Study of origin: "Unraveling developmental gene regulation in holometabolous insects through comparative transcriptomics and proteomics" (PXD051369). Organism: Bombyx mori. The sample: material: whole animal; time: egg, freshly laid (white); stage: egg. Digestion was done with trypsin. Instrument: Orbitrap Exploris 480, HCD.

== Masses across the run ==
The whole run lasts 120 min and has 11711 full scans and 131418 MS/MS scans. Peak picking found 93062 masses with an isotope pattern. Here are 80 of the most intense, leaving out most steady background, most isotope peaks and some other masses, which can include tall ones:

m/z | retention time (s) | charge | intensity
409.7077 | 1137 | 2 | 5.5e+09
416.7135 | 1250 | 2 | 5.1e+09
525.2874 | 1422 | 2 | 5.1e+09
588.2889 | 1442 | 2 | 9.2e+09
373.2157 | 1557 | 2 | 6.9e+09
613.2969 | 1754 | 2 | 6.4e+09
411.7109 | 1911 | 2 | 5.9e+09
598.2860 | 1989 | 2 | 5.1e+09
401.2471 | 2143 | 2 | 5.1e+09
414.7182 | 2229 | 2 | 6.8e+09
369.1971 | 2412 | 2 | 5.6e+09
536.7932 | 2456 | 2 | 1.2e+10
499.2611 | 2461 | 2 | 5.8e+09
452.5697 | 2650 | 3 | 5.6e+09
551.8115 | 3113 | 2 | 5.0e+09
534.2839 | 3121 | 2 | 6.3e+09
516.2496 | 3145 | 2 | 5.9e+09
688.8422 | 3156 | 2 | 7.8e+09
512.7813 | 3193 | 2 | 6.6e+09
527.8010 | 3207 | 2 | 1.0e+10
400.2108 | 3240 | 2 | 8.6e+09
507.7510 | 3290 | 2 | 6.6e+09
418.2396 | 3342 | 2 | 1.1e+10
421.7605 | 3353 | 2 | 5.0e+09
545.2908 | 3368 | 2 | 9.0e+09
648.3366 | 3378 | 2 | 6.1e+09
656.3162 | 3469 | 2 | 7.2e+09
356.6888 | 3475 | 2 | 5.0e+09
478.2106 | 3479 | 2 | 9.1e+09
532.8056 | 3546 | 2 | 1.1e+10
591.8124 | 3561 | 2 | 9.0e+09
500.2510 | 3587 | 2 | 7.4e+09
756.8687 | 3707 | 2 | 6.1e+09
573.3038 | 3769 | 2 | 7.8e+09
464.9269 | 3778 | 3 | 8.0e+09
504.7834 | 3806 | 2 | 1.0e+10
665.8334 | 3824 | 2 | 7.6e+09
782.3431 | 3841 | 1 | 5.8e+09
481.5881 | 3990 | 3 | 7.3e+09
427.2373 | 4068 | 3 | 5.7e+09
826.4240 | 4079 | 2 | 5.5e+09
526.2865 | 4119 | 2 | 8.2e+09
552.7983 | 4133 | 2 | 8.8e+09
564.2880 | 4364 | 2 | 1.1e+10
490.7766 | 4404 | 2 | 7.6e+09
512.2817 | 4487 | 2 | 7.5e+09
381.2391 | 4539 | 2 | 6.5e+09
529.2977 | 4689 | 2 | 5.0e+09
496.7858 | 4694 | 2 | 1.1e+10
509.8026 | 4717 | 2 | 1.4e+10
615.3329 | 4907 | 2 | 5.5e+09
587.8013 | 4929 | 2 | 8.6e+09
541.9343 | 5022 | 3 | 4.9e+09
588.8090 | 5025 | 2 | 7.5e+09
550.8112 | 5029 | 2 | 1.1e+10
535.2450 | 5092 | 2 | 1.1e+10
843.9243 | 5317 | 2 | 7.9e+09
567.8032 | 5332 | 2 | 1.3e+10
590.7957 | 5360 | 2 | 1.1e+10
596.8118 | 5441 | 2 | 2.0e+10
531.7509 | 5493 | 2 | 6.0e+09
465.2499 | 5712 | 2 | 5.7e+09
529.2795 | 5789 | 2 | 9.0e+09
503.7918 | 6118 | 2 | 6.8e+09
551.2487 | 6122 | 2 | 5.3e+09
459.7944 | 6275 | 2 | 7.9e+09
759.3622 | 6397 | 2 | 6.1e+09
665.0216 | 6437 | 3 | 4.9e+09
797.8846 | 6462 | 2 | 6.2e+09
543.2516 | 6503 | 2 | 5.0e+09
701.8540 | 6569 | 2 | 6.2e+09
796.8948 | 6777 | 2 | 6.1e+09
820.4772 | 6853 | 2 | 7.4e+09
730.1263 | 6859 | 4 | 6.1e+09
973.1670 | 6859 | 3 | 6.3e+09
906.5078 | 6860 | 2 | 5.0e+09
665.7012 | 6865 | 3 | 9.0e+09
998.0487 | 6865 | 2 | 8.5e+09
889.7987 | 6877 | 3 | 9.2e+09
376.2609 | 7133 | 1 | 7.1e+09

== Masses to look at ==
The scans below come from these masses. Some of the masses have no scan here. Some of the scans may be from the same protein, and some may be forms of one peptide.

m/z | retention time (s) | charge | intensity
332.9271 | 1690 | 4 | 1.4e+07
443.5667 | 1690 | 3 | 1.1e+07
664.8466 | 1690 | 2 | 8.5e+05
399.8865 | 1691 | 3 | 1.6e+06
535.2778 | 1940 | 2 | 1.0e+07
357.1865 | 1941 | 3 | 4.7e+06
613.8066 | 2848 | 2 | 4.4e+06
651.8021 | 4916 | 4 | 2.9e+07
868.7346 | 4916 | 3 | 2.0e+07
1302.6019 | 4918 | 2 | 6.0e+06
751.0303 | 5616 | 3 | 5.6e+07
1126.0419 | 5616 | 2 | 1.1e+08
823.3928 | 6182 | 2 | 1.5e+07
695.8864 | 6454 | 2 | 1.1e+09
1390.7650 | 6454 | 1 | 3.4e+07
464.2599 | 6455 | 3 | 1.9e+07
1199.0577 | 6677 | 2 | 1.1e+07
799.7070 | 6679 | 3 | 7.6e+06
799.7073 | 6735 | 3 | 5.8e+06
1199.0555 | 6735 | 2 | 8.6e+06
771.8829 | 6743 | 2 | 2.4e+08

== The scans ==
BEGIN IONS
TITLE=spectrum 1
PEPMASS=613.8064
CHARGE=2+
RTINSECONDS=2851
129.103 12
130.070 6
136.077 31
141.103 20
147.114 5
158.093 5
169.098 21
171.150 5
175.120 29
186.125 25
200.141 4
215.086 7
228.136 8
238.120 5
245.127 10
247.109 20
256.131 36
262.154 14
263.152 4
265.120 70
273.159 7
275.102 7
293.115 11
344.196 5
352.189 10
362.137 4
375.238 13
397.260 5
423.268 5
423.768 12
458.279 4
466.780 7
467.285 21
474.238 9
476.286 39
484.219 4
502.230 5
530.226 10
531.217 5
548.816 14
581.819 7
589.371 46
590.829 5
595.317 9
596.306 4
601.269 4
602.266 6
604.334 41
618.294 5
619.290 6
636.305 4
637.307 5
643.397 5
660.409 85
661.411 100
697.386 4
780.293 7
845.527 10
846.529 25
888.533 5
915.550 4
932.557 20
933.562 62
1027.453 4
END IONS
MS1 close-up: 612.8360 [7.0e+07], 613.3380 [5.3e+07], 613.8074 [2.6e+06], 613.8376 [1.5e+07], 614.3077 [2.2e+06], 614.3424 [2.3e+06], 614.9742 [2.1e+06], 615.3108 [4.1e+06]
Explained peaks: none
ID: not identified

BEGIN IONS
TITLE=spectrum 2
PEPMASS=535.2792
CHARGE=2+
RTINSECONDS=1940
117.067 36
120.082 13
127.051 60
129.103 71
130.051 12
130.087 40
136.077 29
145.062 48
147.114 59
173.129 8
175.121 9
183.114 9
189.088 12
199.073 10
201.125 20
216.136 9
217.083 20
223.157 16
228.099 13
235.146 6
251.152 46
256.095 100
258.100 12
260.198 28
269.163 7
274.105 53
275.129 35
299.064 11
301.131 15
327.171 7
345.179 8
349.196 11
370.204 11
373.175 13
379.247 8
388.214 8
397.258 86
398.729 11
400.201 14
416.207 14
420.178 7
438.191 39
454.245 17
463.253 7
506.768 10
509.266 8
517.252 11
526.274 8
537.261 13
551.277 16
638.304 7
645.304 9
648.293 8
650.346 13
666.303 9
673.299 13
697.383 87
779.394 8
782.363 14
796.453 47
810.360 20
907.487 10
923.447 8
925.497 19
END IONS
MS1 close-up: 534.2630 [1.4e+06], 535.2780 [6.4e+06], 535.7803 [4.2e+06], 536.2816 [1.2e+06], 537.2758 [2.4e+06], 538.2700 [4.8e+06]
Explained peaks: 147.11 is y1, 260.20 is y2, 397.26 is y3, 697.38 is y5, 349.20 is y5^2, 796.45 is y6, 398.73 is y6^2, 925.50 is y7, 463.25 is y7^2, 506.77 is y8^2, 145.06 is b2, 274.11 is b3, 373.18 is b4, 673.30 is b6, 810.36 is b7, 923.45 is b8, 129.10 is y1-H2O, 130.09 is y1-NH3, 379.25 is y3-H2O, 907.49 is y7-H2O, 454.25 is y7-H2O^2, 127.05 is b2-H2O, 256.10 is b3-H2O, 117.07 is a2, 345.18 is a4, 645.30 is a6, 782.36 is a7, 526.27 is precursor-H2O^2, 189.09 is int. SE-CO, 199.07 is int. SE-H2O, 217.08 is int. SE, 223.16 is int. HL-CO, 251.15 is int. HL, 275.13 is int. HH, 301.13 is int. YH, 388.21 is int. HHL, 400.20 is int. VYH, 438.19 is int. YHH, 537.26 is int. VYHH, 551.28 is int. YHHL, 136.08 is imm Y
ID: GSEVYHHLK
Match confidence: near certain, 99%
Protein: Enolase (100037426, A1YQ87)

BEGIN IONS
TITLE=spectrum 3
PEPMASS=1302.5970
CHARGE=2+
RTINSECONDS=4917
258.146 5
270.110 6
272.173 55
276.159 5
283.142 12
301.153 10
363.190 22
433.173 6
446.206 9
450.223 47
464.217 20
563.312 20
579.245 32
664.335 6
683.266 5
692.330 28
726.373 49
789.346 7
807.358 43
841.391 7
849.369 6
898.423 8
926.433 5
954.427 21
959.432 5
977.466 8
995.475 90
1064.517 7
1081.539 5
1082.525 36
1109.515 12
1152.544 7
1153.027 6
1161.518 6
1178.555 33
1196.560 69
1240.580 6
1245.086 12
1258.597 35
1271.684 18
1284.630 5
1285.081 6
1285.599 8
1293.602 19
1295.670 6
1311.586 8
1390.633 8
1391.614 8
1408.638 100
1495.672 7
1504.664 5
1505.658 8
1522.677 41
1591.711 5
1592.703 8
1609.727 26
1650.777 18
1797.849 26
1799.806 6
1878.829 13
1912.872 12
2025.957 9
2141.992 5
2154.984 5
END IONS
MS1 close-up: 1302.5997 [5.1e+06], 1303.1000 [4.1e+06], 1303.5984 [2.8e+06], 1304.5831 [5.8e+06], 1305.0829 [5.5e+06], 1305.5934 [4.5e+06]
Explained peaks: 276.16 is y2, 363.19 is y3, 450.22 is y4, 563.31 is y5, 726.37 is y6, 898.42 is y8, 995.48 is y9, 1109.52 is y10, 1311.59 is y12, 1522.68 is y14, 1650.78 is y15, 1797.85 is y16, 1912.87 is y17, 2025.96 is y18, 1245.09 is y22^2, 301.15 is b3, 464.22 is b4, 579.25 is b5, 692.33 is b6, 807.36 is b7, 954.43 is b8, 1082.53 is b9, 1196.56 is b10, 1408.64 is b12, 1495.67 is b13, 1609.73 is b14, 1878.83 is b17, 2154.98 is b19, 258.15 is y2-H2O, 977.47 is y9-H2O, 1504.66 is y14-H2O, 1505.66 is y14-NH3, 283.14 is b3-H2O, 446.21 is b4-H2O, 789.35 is b7-H2O, 1064.52 is b9-H2O, 1178.56 is b10-H2O, 1390.63 is b12-H2O, 1391.61 is b12-NH3, 1591.71 is b14-H2O, 1592.70 is b14-NH3, 664.34 is a6, 926.43 is a8, 270.11 is int. PGD, 433.17 is int. PGDY
ID: DGKYDLDFKNPDSNPGDYLSSEK
Match confidence: near certain, 99%
Protein: Enolase (100037426, A1YQ87)

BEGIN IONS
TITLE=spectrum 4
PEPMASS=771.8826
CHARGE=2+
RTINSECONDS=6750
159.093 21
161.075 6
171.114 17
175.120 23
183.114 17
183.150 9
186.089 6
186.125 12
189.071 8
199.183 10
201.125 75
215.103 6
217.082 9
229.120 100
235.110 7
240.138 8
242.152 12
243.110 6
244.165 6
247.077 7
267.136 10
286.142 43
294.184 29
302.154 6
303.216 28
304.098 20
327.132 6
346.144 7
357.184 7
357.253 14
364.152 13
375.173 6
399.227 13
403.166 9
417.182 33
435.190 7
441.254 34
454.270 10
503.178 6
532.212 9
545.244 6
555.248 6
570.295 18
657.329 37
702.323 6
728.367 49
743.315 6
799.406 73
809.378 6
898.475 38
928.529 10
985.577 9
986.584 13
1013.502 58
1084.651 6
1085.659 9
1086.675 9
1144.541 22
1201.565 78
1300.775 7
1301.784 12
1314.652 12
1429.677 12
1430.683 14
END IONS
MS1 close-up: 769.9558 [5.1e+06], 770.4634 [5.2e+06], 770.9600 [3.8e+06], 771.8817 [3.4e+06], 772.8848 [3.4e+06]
Explained peaks: 294.18 is y2, 441.25 is y3, 570.30 is y4, 657.33 is y5, 728.37 is y6, 799.41 is y7, 898.48 is y8, 1013.50 is y9, 1144.54 is y10, 1201.57 is y11, 1314.65 is y12, 1429.68 is y13, 229.12 is b2, 399.23 is b4, 201.13 is a2, 161.08 is int. GM-CO, 171.11 is int. IG, 189.07 is int. GM, 215.10 is int. DV, 217.08 is int. SE, 242.15 is int. VAA, 247.08 is int. MD, 286.14 is int. DIG, 302.15 is int. IGM, 304.10 is int. GMD, 346.14 is int. MDV, 364.15 is int. SEF, 403.17 is int. GMDV, 417.18 is int. DIGM, 435.19 is int. ASEF, 1430.68 is y13 isotope
ID: IDIGMDVAASEFFK
Match confidence: near certain, 99%
Protein: Enolase (100037426, A1YQ87)

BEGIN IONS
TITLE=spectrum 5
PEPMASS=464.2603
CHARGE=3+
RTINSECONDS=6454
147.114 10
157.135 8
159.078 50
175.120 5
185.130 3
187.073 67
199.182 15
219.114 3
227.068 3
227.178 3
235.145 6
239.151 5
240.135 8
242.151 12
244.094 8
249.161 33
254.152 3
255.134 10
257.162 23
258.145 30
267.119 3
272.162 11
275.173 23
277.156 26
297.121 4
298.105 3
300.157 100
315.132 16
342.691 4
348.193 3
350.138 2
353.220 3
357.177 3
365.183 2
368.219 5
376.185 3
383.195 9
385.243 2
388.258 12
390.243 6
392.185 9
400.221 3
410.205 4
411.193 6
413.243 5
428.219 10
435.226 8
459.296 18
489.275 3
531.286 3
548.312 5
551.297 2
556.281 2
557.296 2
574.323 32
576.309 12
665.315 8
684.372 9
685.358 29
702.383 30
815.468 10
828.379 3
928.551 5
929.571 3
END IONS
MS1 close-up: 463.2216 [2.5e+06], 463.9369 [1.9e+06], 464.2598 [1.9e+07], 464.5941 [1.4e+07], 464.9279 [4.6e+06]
Explained peaks: 147.11 is y1, 275.17 is y2, 388.26 is y3, 459.30 is y4, 574.32 is y5, 702.38 is y6, 815.47 is y7, 928.55 is y8, 187.07 is b2, 300.16 is b3, 576.31 is b5, 257.16 is y2-H2O, 258.15 is y2-NH3, 557.30 is y5-NH3, 684.37 is y6-H2O, 685.36 is y6-NH3, 342.69 is y6-H2O^2, 159.08 is a2, 272.16 is a3, 548.31 is a5, 157.14 is int. AL-CO, 185.13 is int. AL, 199.18 is int. LI-CO, 227.18 is int. LI, 242.15 is int. IQ, 244.09 is int. QD, 249.16 is int. LY-CO, 277.16 is int. LY, 315.13 is int. QDA, 348.19 is int. ALY, 357.18 is int. IQD, 390.24 is int. LYL, 428.22 is int. IQDA
ID: DALYLIQDAIQK
Match confidence: near certain, 99%
Protein: Enolase (100037426, A1YQ87)

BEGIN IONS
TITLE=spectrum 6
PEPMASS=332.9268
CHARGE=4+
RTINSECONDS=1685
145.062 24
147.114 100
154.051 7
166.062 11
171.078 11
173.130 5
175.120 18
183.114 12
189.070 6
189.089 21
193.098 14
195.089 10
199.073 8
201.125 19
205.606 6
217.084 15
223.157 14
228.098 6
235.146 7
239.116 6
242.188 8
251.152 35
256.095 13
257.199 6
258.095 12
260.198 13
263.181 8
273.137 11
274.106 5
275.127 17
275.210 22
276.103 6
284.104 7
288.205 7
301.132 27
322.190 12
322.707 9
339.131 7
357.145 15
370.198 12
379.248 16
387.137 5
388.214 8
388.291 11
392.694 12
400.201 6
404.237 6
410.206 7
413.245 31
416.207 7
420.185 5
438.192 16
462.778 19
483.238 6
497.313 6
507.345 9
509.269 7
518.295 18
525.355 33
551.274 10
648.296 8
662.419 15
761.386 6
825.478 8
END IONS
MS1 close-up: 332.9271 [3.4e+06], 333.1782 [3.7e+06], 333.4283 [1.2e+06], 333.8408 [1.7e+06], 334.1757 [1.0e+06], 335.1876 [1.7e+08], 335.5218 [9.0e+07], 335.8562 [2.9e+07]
Explained peaks: 147.11 is y1, 275.21 is y2, 388.29 is y3, 525.36 is y4, 263.18 is y4^2, 662.42 is y5, 825.48 is y6, 413.25 is y6^2, 462.78 is y7^2, 189.07 is b2, 276.10 is b3, 257.20 is y2-H2O, 507.35 is y4-H2O, 518.30 is y8-H2O^2, 258.10 is b3-H2O, 387.14 is b4-H2O, 256.10 is int. GSE-H2O, 274.11 is int. GSE, 379.25 is int. HLK, 388.21 is int. HHL, 400.20 is int. VYH, 438.19 is int. YHH, 551.27 is int. YHHL
ID: MGSEVYHHLKK
Match confidence: near certain, 99%
Protein: Enolase (100037426, A1YQ87)

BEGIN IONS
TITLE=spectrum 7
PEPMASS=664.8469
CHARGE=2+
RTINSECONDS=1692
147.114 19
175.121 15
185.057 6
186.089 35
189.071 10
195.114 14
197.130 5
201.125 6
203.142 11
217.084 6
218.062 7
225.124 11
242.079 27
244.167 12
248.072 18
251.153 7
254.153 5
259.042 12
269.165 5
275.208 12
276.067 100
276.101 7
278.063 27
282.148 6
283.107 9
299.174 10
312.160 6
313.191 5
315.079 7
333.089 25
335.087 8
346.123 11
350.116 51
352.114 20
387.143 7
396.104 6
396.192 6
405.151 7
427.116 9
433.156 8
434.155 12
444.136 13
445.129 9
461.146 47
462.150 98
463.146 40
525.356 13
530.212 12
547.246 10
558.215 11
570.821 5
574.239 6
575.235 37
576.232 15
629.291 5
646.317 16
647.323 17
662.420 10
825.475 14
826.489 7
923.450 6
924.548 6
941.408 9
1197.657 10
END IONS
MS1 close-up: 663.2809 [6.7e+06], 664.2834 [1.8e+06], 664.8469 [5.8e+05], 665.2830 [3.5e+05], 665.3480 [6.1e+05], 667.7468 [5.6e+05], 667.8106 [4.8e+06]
Same neutral mass as scan 6, in a different charge state and at about the same time. Shared peaks include that scan's b2, b3, y1, y2, y4, y5 and y6.
Explained peaks: 147.11 is y1, 275.21 is y2, 525.36 is y4, 662.42 is y5, 825.48 is y6, 924.55 is y7, 570.82 is y9^2, 1197.66 is y10, 189.07 is b2, 276.10 is b3, 405.15 is b4, 941.41 is b8, 387.14 is b4-H2O
ID: MGSEVYHHLKK
Match confidence: very likely, 90%
Protein: Enolase (100037426, A1YQ87)

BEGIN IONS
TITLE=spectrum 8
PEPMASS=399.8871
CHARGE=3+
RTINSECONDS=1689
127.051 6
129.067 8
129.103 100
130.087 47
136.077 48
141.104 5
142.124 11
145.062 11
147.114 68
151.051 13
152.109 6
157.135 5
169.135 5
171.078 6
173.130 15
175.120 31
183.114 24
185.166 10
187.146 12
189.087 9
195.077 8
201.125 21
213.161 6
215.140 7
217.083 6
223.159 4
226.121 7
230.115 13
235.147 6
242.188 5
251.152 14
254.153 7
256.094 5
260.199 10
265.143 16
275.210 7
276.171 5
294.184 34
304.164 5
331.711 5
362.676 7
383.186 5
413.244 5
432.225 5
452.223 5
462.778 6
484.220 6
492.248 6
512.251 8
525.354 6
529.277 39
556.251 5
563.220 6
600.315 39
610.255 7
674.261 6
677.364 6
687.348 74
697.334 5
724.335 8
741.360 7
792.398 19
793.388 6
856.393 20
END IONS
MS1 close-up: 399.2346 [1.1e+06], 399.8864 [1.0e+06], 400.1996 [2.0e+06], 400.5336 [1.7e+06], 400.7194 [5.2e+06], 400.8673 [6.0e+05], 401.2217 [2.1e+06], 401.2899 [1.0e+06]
Relative to scan 2, this peptide measures about 128.10 Da heavier. Recurring here: scan 2's b2 and y1. Moved by the same mass, divided by the ion's charge: that scan's y3 to 525.35 (y4 here), y5^2 to 413.24 (y6^2 here), y6^2 to 462.78 (y7^2 here).
Explained peaks: 147.11 is y1, 275.21 is y2, 525.35 is y4, 331.71 is y5^2, 413.24 is y6^2, 462.78 is y7^2, 145.06 is b2, 129.10 is y1-H2O, 130.09 is y1-NH3, 127.05 is b2-H2O, 256.09 is b3-H2O, 136.08 is imm Y
ID: GSEVYHHLKK
Match confidence: near certain, 99%
Protein: Enolase (100037426, A1YQ87)

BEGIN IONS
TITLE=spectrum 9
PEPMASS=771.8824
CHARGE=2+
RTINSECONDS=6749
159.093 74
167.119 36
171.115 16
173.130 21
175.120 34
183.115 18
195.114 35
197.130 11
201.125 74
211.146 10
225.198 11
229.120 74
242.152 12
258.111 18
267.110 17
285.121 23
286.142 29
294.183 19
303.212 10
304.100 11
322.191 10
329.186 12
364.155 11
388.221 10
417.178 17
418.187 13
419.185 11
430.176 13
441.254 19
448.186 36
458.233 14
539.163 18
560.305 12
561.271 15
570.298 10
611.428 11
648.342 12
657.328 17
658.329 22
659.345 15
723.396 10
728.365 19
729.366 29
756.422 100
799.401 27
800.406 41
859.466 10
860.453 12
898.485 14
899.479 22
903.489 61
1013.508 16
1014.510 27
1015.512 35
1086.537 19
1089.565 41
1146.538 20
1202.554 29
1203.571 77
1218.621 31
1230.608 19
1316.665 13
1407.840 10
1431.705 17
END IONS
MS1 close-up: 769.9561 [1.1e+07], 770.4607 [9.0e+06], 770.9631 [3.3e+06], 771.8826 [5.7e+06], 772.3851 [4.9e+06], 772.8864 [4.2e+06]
Same precursor as scan 4 and at about the same time. The peaks in common include that scan's y2, y3, y4, y5, y6, y7, y8 and y9.
Explained peaks: 294.18 is y2, 441.25 is y3, 570.30 is y4, 657.33 is y5, 728.37 is y6, 799.40 is y7, 898.49 is y8, 1013.51 is y9, 229.12 is b2, 201.13 is a2
ID: IDIGMDVAASEFFK
Match confidence: near certain, 99%
Protein: Enolase (100037426, A1YQ87)

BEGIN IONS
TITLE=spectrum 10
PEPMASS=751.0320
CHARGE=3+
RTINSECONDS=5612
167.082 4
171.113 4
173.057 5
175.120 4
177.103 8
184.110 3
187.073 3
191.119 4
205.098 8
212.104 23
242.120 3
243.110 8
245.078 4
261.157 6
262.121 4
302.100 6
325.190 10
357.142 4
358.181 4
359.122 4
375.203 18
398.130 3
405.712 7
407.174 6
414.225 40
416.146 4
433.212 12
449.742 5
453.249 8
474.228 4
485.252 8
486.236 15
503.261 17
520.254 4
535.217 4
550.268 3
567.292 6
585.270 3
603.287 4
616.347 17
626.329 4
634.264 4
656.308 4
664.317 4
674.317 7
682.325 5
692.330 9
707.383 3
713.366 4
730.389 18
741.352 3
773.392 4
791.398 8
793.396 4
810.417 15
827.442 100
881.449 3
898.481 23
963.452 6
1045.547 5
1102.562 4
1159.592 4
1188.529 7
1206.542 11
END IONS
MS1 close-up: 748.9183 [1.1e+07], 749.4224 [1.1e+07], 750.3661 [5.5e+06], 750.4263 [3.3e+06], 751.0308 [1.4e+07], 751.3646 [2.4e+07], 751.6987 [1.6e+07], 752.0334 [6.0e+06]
Explained peaks: 261.16 is y2, 375.20 is y3, 503.26 is y4, 616.35 is y5, 730.39 is y6, 827.44 is y7, 414.23 is y7^2, 898.48 is y8, 449.74 is y8^2, 1045.55 is y9, 1102.56 is y10, 1159.59 is y11, 205.10 is b2, 433.21 is b4, 692.33 is b7, 791.40 is b8, 963.45 is b10, 1206.54 is b13, 485.25 is y4-H2O, 486.24 is y4-NH3, 713.37 is y6-NH3, 810.42 is y7-NH3, 405.71 is y7-NH3^2, 881.45 is y8-NH3, 603.29 is b6-H2O, 674.32 is b7-H2O, 773.39 is b8-H2O, 1188.53 is b13-H2O, 177.10 is a2, 171.11 is int. GL, 173.06 is int. GD, 184.11 is int. PN-CO, 187.07 is int. EG, 212.10 is int. PN, 243.11 is int. QN, 245.08 is int. DE, 262.12 is int. GGF, 302.10 is int. GDE, 325.19 is int. PNI, 359.12 is int. GDEG, 453.25 is int. PNIQ, 567.29 is int. PNIQN
ID: FGLDSTAVGDEGGFAPNIQNNK
Match confidence: near certain, 99%
Protein: Enolase (100037426, A1YQ87)

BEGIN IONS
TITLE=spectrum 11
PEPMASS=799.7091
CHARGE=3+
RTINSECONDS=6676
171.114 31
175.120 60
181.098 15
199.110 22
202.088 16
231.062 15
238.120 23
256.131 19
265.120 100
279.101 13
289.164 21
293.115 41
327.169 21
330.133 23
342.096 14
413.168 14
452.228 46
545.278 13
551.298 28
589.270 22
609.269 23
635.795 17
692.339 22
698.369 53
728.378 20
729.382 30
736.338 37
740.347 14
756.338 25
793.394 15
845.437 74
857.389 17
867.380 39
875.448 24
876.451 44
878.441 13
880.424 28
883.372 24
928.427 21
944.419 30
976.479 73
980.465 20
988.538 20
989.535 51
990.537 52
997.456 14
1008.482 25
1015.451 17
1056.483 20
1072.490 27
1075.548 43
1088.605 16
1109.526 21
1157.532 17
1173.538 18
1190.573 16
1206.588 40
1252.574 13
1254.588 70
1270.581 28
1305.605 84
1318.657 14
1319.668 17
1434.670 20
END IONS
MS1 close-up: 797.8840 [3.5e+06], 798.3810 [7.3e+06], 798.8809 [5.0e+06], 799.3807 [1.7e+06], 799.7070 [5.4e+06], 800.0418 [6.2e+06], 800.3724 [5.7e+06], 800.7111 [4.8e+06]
Explained peaks: 175.12 is y1, 609.27 is y5, 756.34 is y6, 857.39 is y7, 944.42 is y8, 1015.45 is y9, 1072.49 is y10, 1173.54 is y11, 1270.58 is y12, 635.80 is y12^2, 589.27 is b5, 736.34 is b6, 867.38 is b7, 980.47 is b8, 692.34 is y6-CH4SO, 793.39 is y7-CH4SO, 880.42 is y8-CH4SO, 997.46 is y9-H2O, 1008.48 is y10-CH4SO, 1252.57 is y12-H2O, 1109.53 is b9-H2O, 1206.59 is b10-H2O, 1318.66 is b12-CH4SO, 238.12 is int. PTG-H2O, 256.13 is int. PTG, 327.17 is int. PTGA, 1319.67 is b12-CH4SO isotope
ID: LAM(+15.99)QEFMIFPTGASTFSEAM(+15.99)R
Match confidence: near certain, 99%
Protein: Enolase (100037426, A1YQ87)

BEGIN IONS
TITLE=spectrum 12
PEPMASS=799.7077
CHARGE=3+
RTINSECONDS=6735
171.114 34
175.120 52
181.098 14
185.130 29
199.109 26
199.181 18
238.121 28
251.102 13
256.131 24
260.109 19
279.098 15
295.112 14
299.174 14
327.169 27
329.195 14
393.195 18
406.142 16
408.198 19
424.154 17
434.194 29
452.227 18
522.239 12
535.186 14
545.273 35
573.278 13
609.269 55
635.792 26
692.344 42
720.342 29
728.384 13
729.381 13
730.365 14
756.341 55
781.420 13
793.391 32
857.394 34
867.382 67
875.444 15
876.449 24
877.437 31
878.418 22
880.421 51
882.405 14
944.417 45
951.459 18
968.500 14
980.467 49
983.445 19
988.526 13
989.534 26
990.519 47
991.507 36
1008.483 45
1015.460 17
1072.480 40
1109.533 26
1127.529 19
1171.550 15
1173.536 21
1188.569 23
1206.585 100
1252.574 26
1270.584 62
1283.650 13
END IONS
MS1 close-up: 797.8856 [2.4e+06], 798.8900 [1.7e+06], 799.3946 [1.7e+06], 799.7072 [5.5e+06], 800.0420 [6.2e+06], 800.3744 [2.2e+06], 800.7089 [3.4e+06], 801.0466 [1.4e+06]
The same precursor as scan 11. A modification may sit on another residue here, which would move the fragments between the two sites. Recurring here: scan 11's y6, y7, y8, y9, y10, y11, y12 and y12^2.
Explained peaks: 175.12 is y1, 393.20 is y3, 522.24 is y4, 609.27 is y5, 756.34 is y6, 857.39 is y7, 944.42 is y8, 1015.46 is y9, 1072.48 is y10, 1173.54 is y11, 1270.58 is y12, 635.79 is y12^2, 185.13 is b2, 573.28 is b5, 720.34 is b6, 867.38 is b7, 980.47 is b8, 1127.53 is b9, 329.20 is y3-CH4SO, 545.27 is y5-CH4SO, 692.34 is y6-CH4SO, 793.39 is y7-CH4SO, 880.42 is y8-CH4SO, 951.46 is y9-CH4SO, 1008.48 is y10-CH4SO, 1252.57 is y12-H2O, 1109.53 is b9-H2O, 1206.59 is b10-H2O, 171.11 is int. PT-CO, 181.10 is int. PT-H2O, 199.11 is int. PT, 238.12 is int. PTG-H2O, 256.13 is int. PTG, 260.11 is int. MQ, 295.11 is int. FM(+15.99), 327.17 is int. PTGA, 408.20 is int. FM(+15.99)I, 424.15 is int. EFM(+15.99)
ID: LAMQEFM(+15.99)IFPTGASTFSEAM(+15.99)R
Match confidence: near certain, 98%
Protein: Enolase (100037426, A1YQ87)

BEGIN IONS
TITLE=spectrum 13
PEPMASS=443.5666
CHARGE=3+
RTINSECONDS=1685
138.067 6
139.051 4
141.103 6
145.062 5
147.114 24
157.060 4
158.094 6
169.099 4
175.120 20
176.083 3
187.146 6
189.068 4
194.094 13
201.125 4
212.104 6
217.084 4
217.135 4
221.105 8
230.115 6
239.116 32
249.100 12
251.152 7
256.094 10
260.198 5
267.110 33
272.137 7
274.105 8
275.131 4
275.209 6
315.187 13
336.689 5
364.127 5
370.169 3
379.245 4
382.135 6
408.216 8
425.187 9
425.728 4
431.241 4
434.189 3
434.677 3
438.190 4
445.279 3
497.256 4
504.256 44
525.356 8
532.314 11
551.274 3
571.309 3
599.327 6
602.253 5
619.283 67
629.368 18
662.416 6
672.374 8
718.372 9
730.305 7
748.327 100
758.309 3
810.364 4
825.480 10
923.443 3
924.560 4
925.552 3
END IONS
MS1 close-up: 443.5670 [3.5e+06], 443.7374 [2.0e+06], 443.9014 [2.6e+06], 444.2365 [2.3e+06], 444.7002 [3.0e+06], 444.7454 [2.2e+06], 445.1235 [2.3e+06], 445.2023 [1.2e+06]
Same neutral mass as scan 6, at another charge and at about the same time. Recurring here: scan 6's b2, y1, y2, y4, y5 and y6.
Explained peaks: 147.11 is y1, 275.21 is y2, 525.36 is y4, 662.42 is y5, 825.48 is y6, 599.33 is y10^2, 189.07 is b2
ID: MGSEVYHHLKK
Match confidence: very likely, 90%
Protein: Enolase (100037426, A1YQ87)

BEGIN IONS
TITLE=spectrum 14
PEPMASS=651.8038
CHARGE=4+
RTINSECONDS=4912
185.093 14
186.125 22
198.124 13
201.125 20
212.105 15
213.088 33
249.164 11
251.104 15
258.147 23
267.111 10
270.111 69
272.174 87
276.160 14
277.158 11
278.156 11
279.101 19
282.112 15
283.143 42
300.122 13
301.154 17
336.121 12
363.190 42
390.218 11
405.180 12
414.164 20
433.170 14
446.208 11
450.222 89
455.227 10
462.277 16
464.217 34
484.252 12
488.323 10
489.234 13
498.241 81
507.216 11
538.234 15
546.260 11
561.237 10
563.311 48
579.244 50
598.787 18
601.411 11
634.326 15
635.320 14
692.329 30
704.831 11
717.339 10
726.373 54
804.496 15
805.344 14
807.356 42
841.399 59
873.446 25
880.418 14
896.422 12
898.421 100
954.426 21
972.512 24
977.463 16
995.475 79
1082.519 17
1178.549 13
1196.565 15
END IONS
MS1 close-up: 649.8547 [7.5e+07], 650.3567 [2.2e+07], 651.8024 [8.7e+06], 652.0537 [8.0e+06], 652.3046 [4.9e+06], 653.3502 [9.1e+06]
Same neutral mass as scan 3, at another charge and at about the same time. The peaks in common include scan 3's b10, y2, y3, y4, y5, y6, y8 and y9.
Explained peaks: 276.16 is y2, 363.19 is y3, 450.22 is y4, 563.31 is y5, 726.37 is y6, 841.40 is y7, 898.42 is y8, 995.48 is y9, 498.24 is y9^2, 301.15 is b3, 464.22 is b4, 579.24 is b5, 692.33 is b6, 807.36 is b7, 954.43 is b8, 1082.52 is b9, 1196.57 is b10, 598.79 is b10^2, 704.83 is b12^2, 258.15 is y2-H2O, 880.42 is y8-H2O, 977.46 is y9-H2O, 489.23 is y9-H2O^2, 546.26 is y10-H2O^2, 283.14 is b3-H2O, 446.21 is b4-H2O, 561.24 is b5-H2O, 1178.55 is b10-H2O, 185.09 is int. PD-CO, 186.13 is int. GK, 201.13 is int. LS, 212.11 is int. NP, 213.09 is int. PD, 249.16 is int. YL-CO, 251.10 is int. YD-CO, 270.11 is int. PGD, 277.16 is int. YL, 279.10 is int. YD, 282.11 is int. PDS-H2O, 300.12 is int. PDS, 336.12 is int. GDY, 390.22 is int. FKN, 414.16 is int. NPDS, 455.23 is int. KNPD
ID: DGKYDLDFKNPDSNPGDYLSSEK
Match confidence: near certain, 99%
Protein: Enolase (100037426, A1YQ87)

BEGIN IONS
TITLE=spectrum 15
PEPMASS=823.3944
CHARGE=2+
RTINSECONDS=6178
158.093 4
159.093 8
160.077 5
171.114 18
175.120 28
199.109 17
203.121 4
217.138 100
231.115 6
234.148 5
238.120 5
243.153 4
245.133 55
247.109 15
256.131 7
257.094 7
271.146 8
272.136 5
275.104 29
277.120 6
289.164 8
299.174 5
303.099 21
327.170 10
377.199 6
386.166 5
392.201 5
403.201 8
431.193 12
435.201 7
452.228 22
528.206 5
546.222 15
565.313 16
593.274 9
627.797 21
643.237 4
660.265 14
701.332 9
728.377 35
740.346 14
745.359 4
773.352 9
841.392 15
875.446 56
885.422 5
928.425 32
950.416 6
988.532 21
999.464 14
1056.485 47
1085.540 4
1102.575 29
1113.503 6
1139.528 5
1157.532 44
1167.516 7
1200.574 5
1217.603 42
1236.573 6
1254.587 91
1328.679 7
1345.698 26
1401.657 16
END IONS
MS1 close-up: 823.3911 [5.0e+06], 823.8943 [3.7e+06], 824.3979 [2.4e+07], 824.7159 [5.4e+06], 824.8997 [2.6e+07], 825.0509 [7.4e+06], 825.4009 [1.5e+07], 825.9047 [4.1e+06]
Explained peaks: 175.12 is y1, 377.20 is y3, 593.27 is y5, 740.35 is y6, 841.39 is y7, 928.43 is y8, 999.46 is y9, 1056.49 is y10, 1157.53 is y11, 1254.59 is y12, 627.80 is y12^2, 1401.66 is y13, 701.33 is y13^2, 245.13 is b2, 392.20 is b3, 158.09 is y1-NH3, 1139.53 is y11-H2O, 1236.57 is y12-H2O, 217.14 is a2, 171.11 is int. PT-CO, 199.11 is int. PT, 238.12 is int. PTG-H2O, 256.13 is int. PTG, 327.17 is int. PTGA, 403.20 is int. FPTG
ID: MIFPTGASTFSEAMR
Match confidence: near certain, 99%
Protein: Enolase (100037426, A1YQ87)

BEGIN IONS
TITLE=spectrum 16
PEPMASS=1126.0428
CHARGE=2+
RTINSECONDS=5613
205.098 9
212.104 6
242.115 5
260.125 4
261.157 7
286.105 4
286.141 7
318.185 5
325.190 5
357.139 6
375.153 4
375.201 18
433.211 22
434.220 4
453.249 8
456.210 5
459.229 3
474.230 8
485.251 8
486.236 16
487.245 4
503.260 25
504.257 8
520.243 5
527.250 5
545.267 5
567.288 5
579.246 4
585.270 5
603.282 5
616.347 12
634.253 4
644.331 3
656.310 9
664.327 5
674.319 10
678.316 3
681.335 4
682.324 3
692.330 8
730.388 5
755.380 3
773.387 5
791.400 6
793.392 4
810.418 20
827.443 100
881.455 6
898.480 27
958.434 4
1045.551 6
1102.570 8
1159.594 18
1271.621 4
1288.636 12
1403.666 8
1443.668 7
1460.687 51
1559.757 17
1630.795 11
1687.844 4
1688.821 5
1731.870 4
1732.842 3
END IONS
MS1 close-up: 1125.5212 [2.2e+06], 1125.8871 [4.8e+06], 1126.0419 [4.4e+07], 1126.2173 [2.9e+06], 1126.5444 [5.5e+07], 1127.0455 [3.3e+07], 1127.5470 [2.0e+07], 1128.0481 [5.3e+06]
The same neutral mass as scan 10, in a different charge state and at about the same time. Recurring here: that scan's y4, y5, y6, y7, y8, y9, y10 and y11.
Explained peaks: 261.16 is y2, 375.20 is y3, 503.26 is y4, 616.35 is y5, 730.39 is y6, 827.44 is y7, 898.48 is y8, 1045.55 is y9, 1102.57 is y10, 1159.59 is y11, 1288.64 is y12, 1403.67 is y13, 1460.69 is y14, 1559.76 is y15, 1630.80 is y16, 205.10 is b2, 318.19 is b3, 433.21 is b4, 520.24 is b5, 692.33 is b7, 791.40 is b8, 485.25 is y4-H2O, 486.24 is y4-NH3, 810.42 is y7-NH3, 881.46 is y8-NH3, 1271.62 is y12-NH3, 1443.67 is y14-NH3, 603.28 is b6-H2O, 674.32 is b7-H2O, 773.39 is b8-H2O, 212.10 is int. PN, 242.12 is int. STA-H2O, 260.13 is int. STA, 286.14 is int. GLD, 325.19 is int. PNI, 375.15 is int. DSTA, 453.25 is int. PNIQ, 567.29 is int. PNIQN, 681.34 is int. PNIQNN
ID: FGLDSTAVGDEGGFAPNIQNNK
Match confidence: near certain, 99%
Protein: Enolase (100037426, A1YQ87)

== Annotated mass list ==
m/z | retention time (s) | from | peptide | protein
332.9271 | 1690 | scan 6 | MGSEVYHHLKK | Enolase (A1YQ87)
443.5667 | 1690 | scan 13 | MGSEVYHHLKK | Enolase (A1YQ87)
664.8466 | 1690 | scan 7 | MGSEVYHHLKK | Enolase (A1YQ87)
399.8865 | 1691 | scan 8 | GSEVYHHLKK | Enolase (A1YQ87)
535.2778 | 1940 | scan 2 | GSEVYHHLK | Enolase (A1YQ87)
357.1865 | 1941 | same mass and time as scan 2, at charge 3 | GSEVYHHLK | Enolase (A1YQ87)
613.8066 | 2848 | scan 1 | unknown | -
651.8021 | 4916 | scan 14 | DGKYDLDFKNPDSNPGDYLSSEK | Enolase (A1YQ87)
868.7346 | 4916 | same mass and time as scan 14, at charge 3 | DGKYDLDFKNPDSNPGDYLSSEK | Enolase (A1YQ87)
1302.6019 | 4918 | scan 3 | DGKYDLDFKNPDSNPGDYLSSEK | Enolase (A1YQ87)
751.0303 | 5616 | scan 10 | FGLDSTAVGDEGGFAPNIQNNK | Enolase (A1YQ87)
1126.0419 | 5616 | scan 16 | FGLDSTAVGDEGGFAPNIQNNK | Enolase (A1YQ87)
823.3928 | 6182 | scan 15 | MIFPTGASTFSEAMR | Enolase (A1YQ87)
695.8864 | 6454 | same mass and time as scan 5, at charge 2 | DALYLIQDAIQK | Enolase (A1YQ87)
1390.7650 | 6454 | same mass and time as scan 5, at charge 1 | DALYLIQDAIQK | Enolase (A1YQ87)
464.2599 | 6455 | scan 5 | DALYLIQDAIQK | Enolase (A1YQ87)
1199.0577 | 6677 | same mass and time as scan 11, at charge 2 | LAM(+15.99)QEFMIFPTGASTFSEAM(+15.99)R | Enolase (A1YQ87)
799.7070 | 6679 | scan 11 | LAM(+15.99)QEFMIFPTGASTFSEAM(+15.99)R | Enolase (A1YQ87)
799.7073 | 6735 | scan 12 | LAMQEFM(+15.99)IFPTGASTFSEAM(+15.99)R | Enolase (A1YQ87)
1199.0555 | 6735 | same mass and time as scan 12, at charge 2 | LAMQEFM(+15.99)IFPTGASTFSEAM(+15.99)R | Enolase (A1YQ87)
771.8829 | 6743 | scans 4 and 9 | IDIGMDVAASEFFK | Enolase (A1YQ87)

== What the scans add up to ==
- Scans 2, 3, 4, 5, 6, 7, 8, 9, 10, 11, 12, 13, 14, 15 and 16: 9 peptides of Enolase (100037426, A1YQ87). These scans cover residues 163-194, 200-233 and 240-276 of its 433 residues.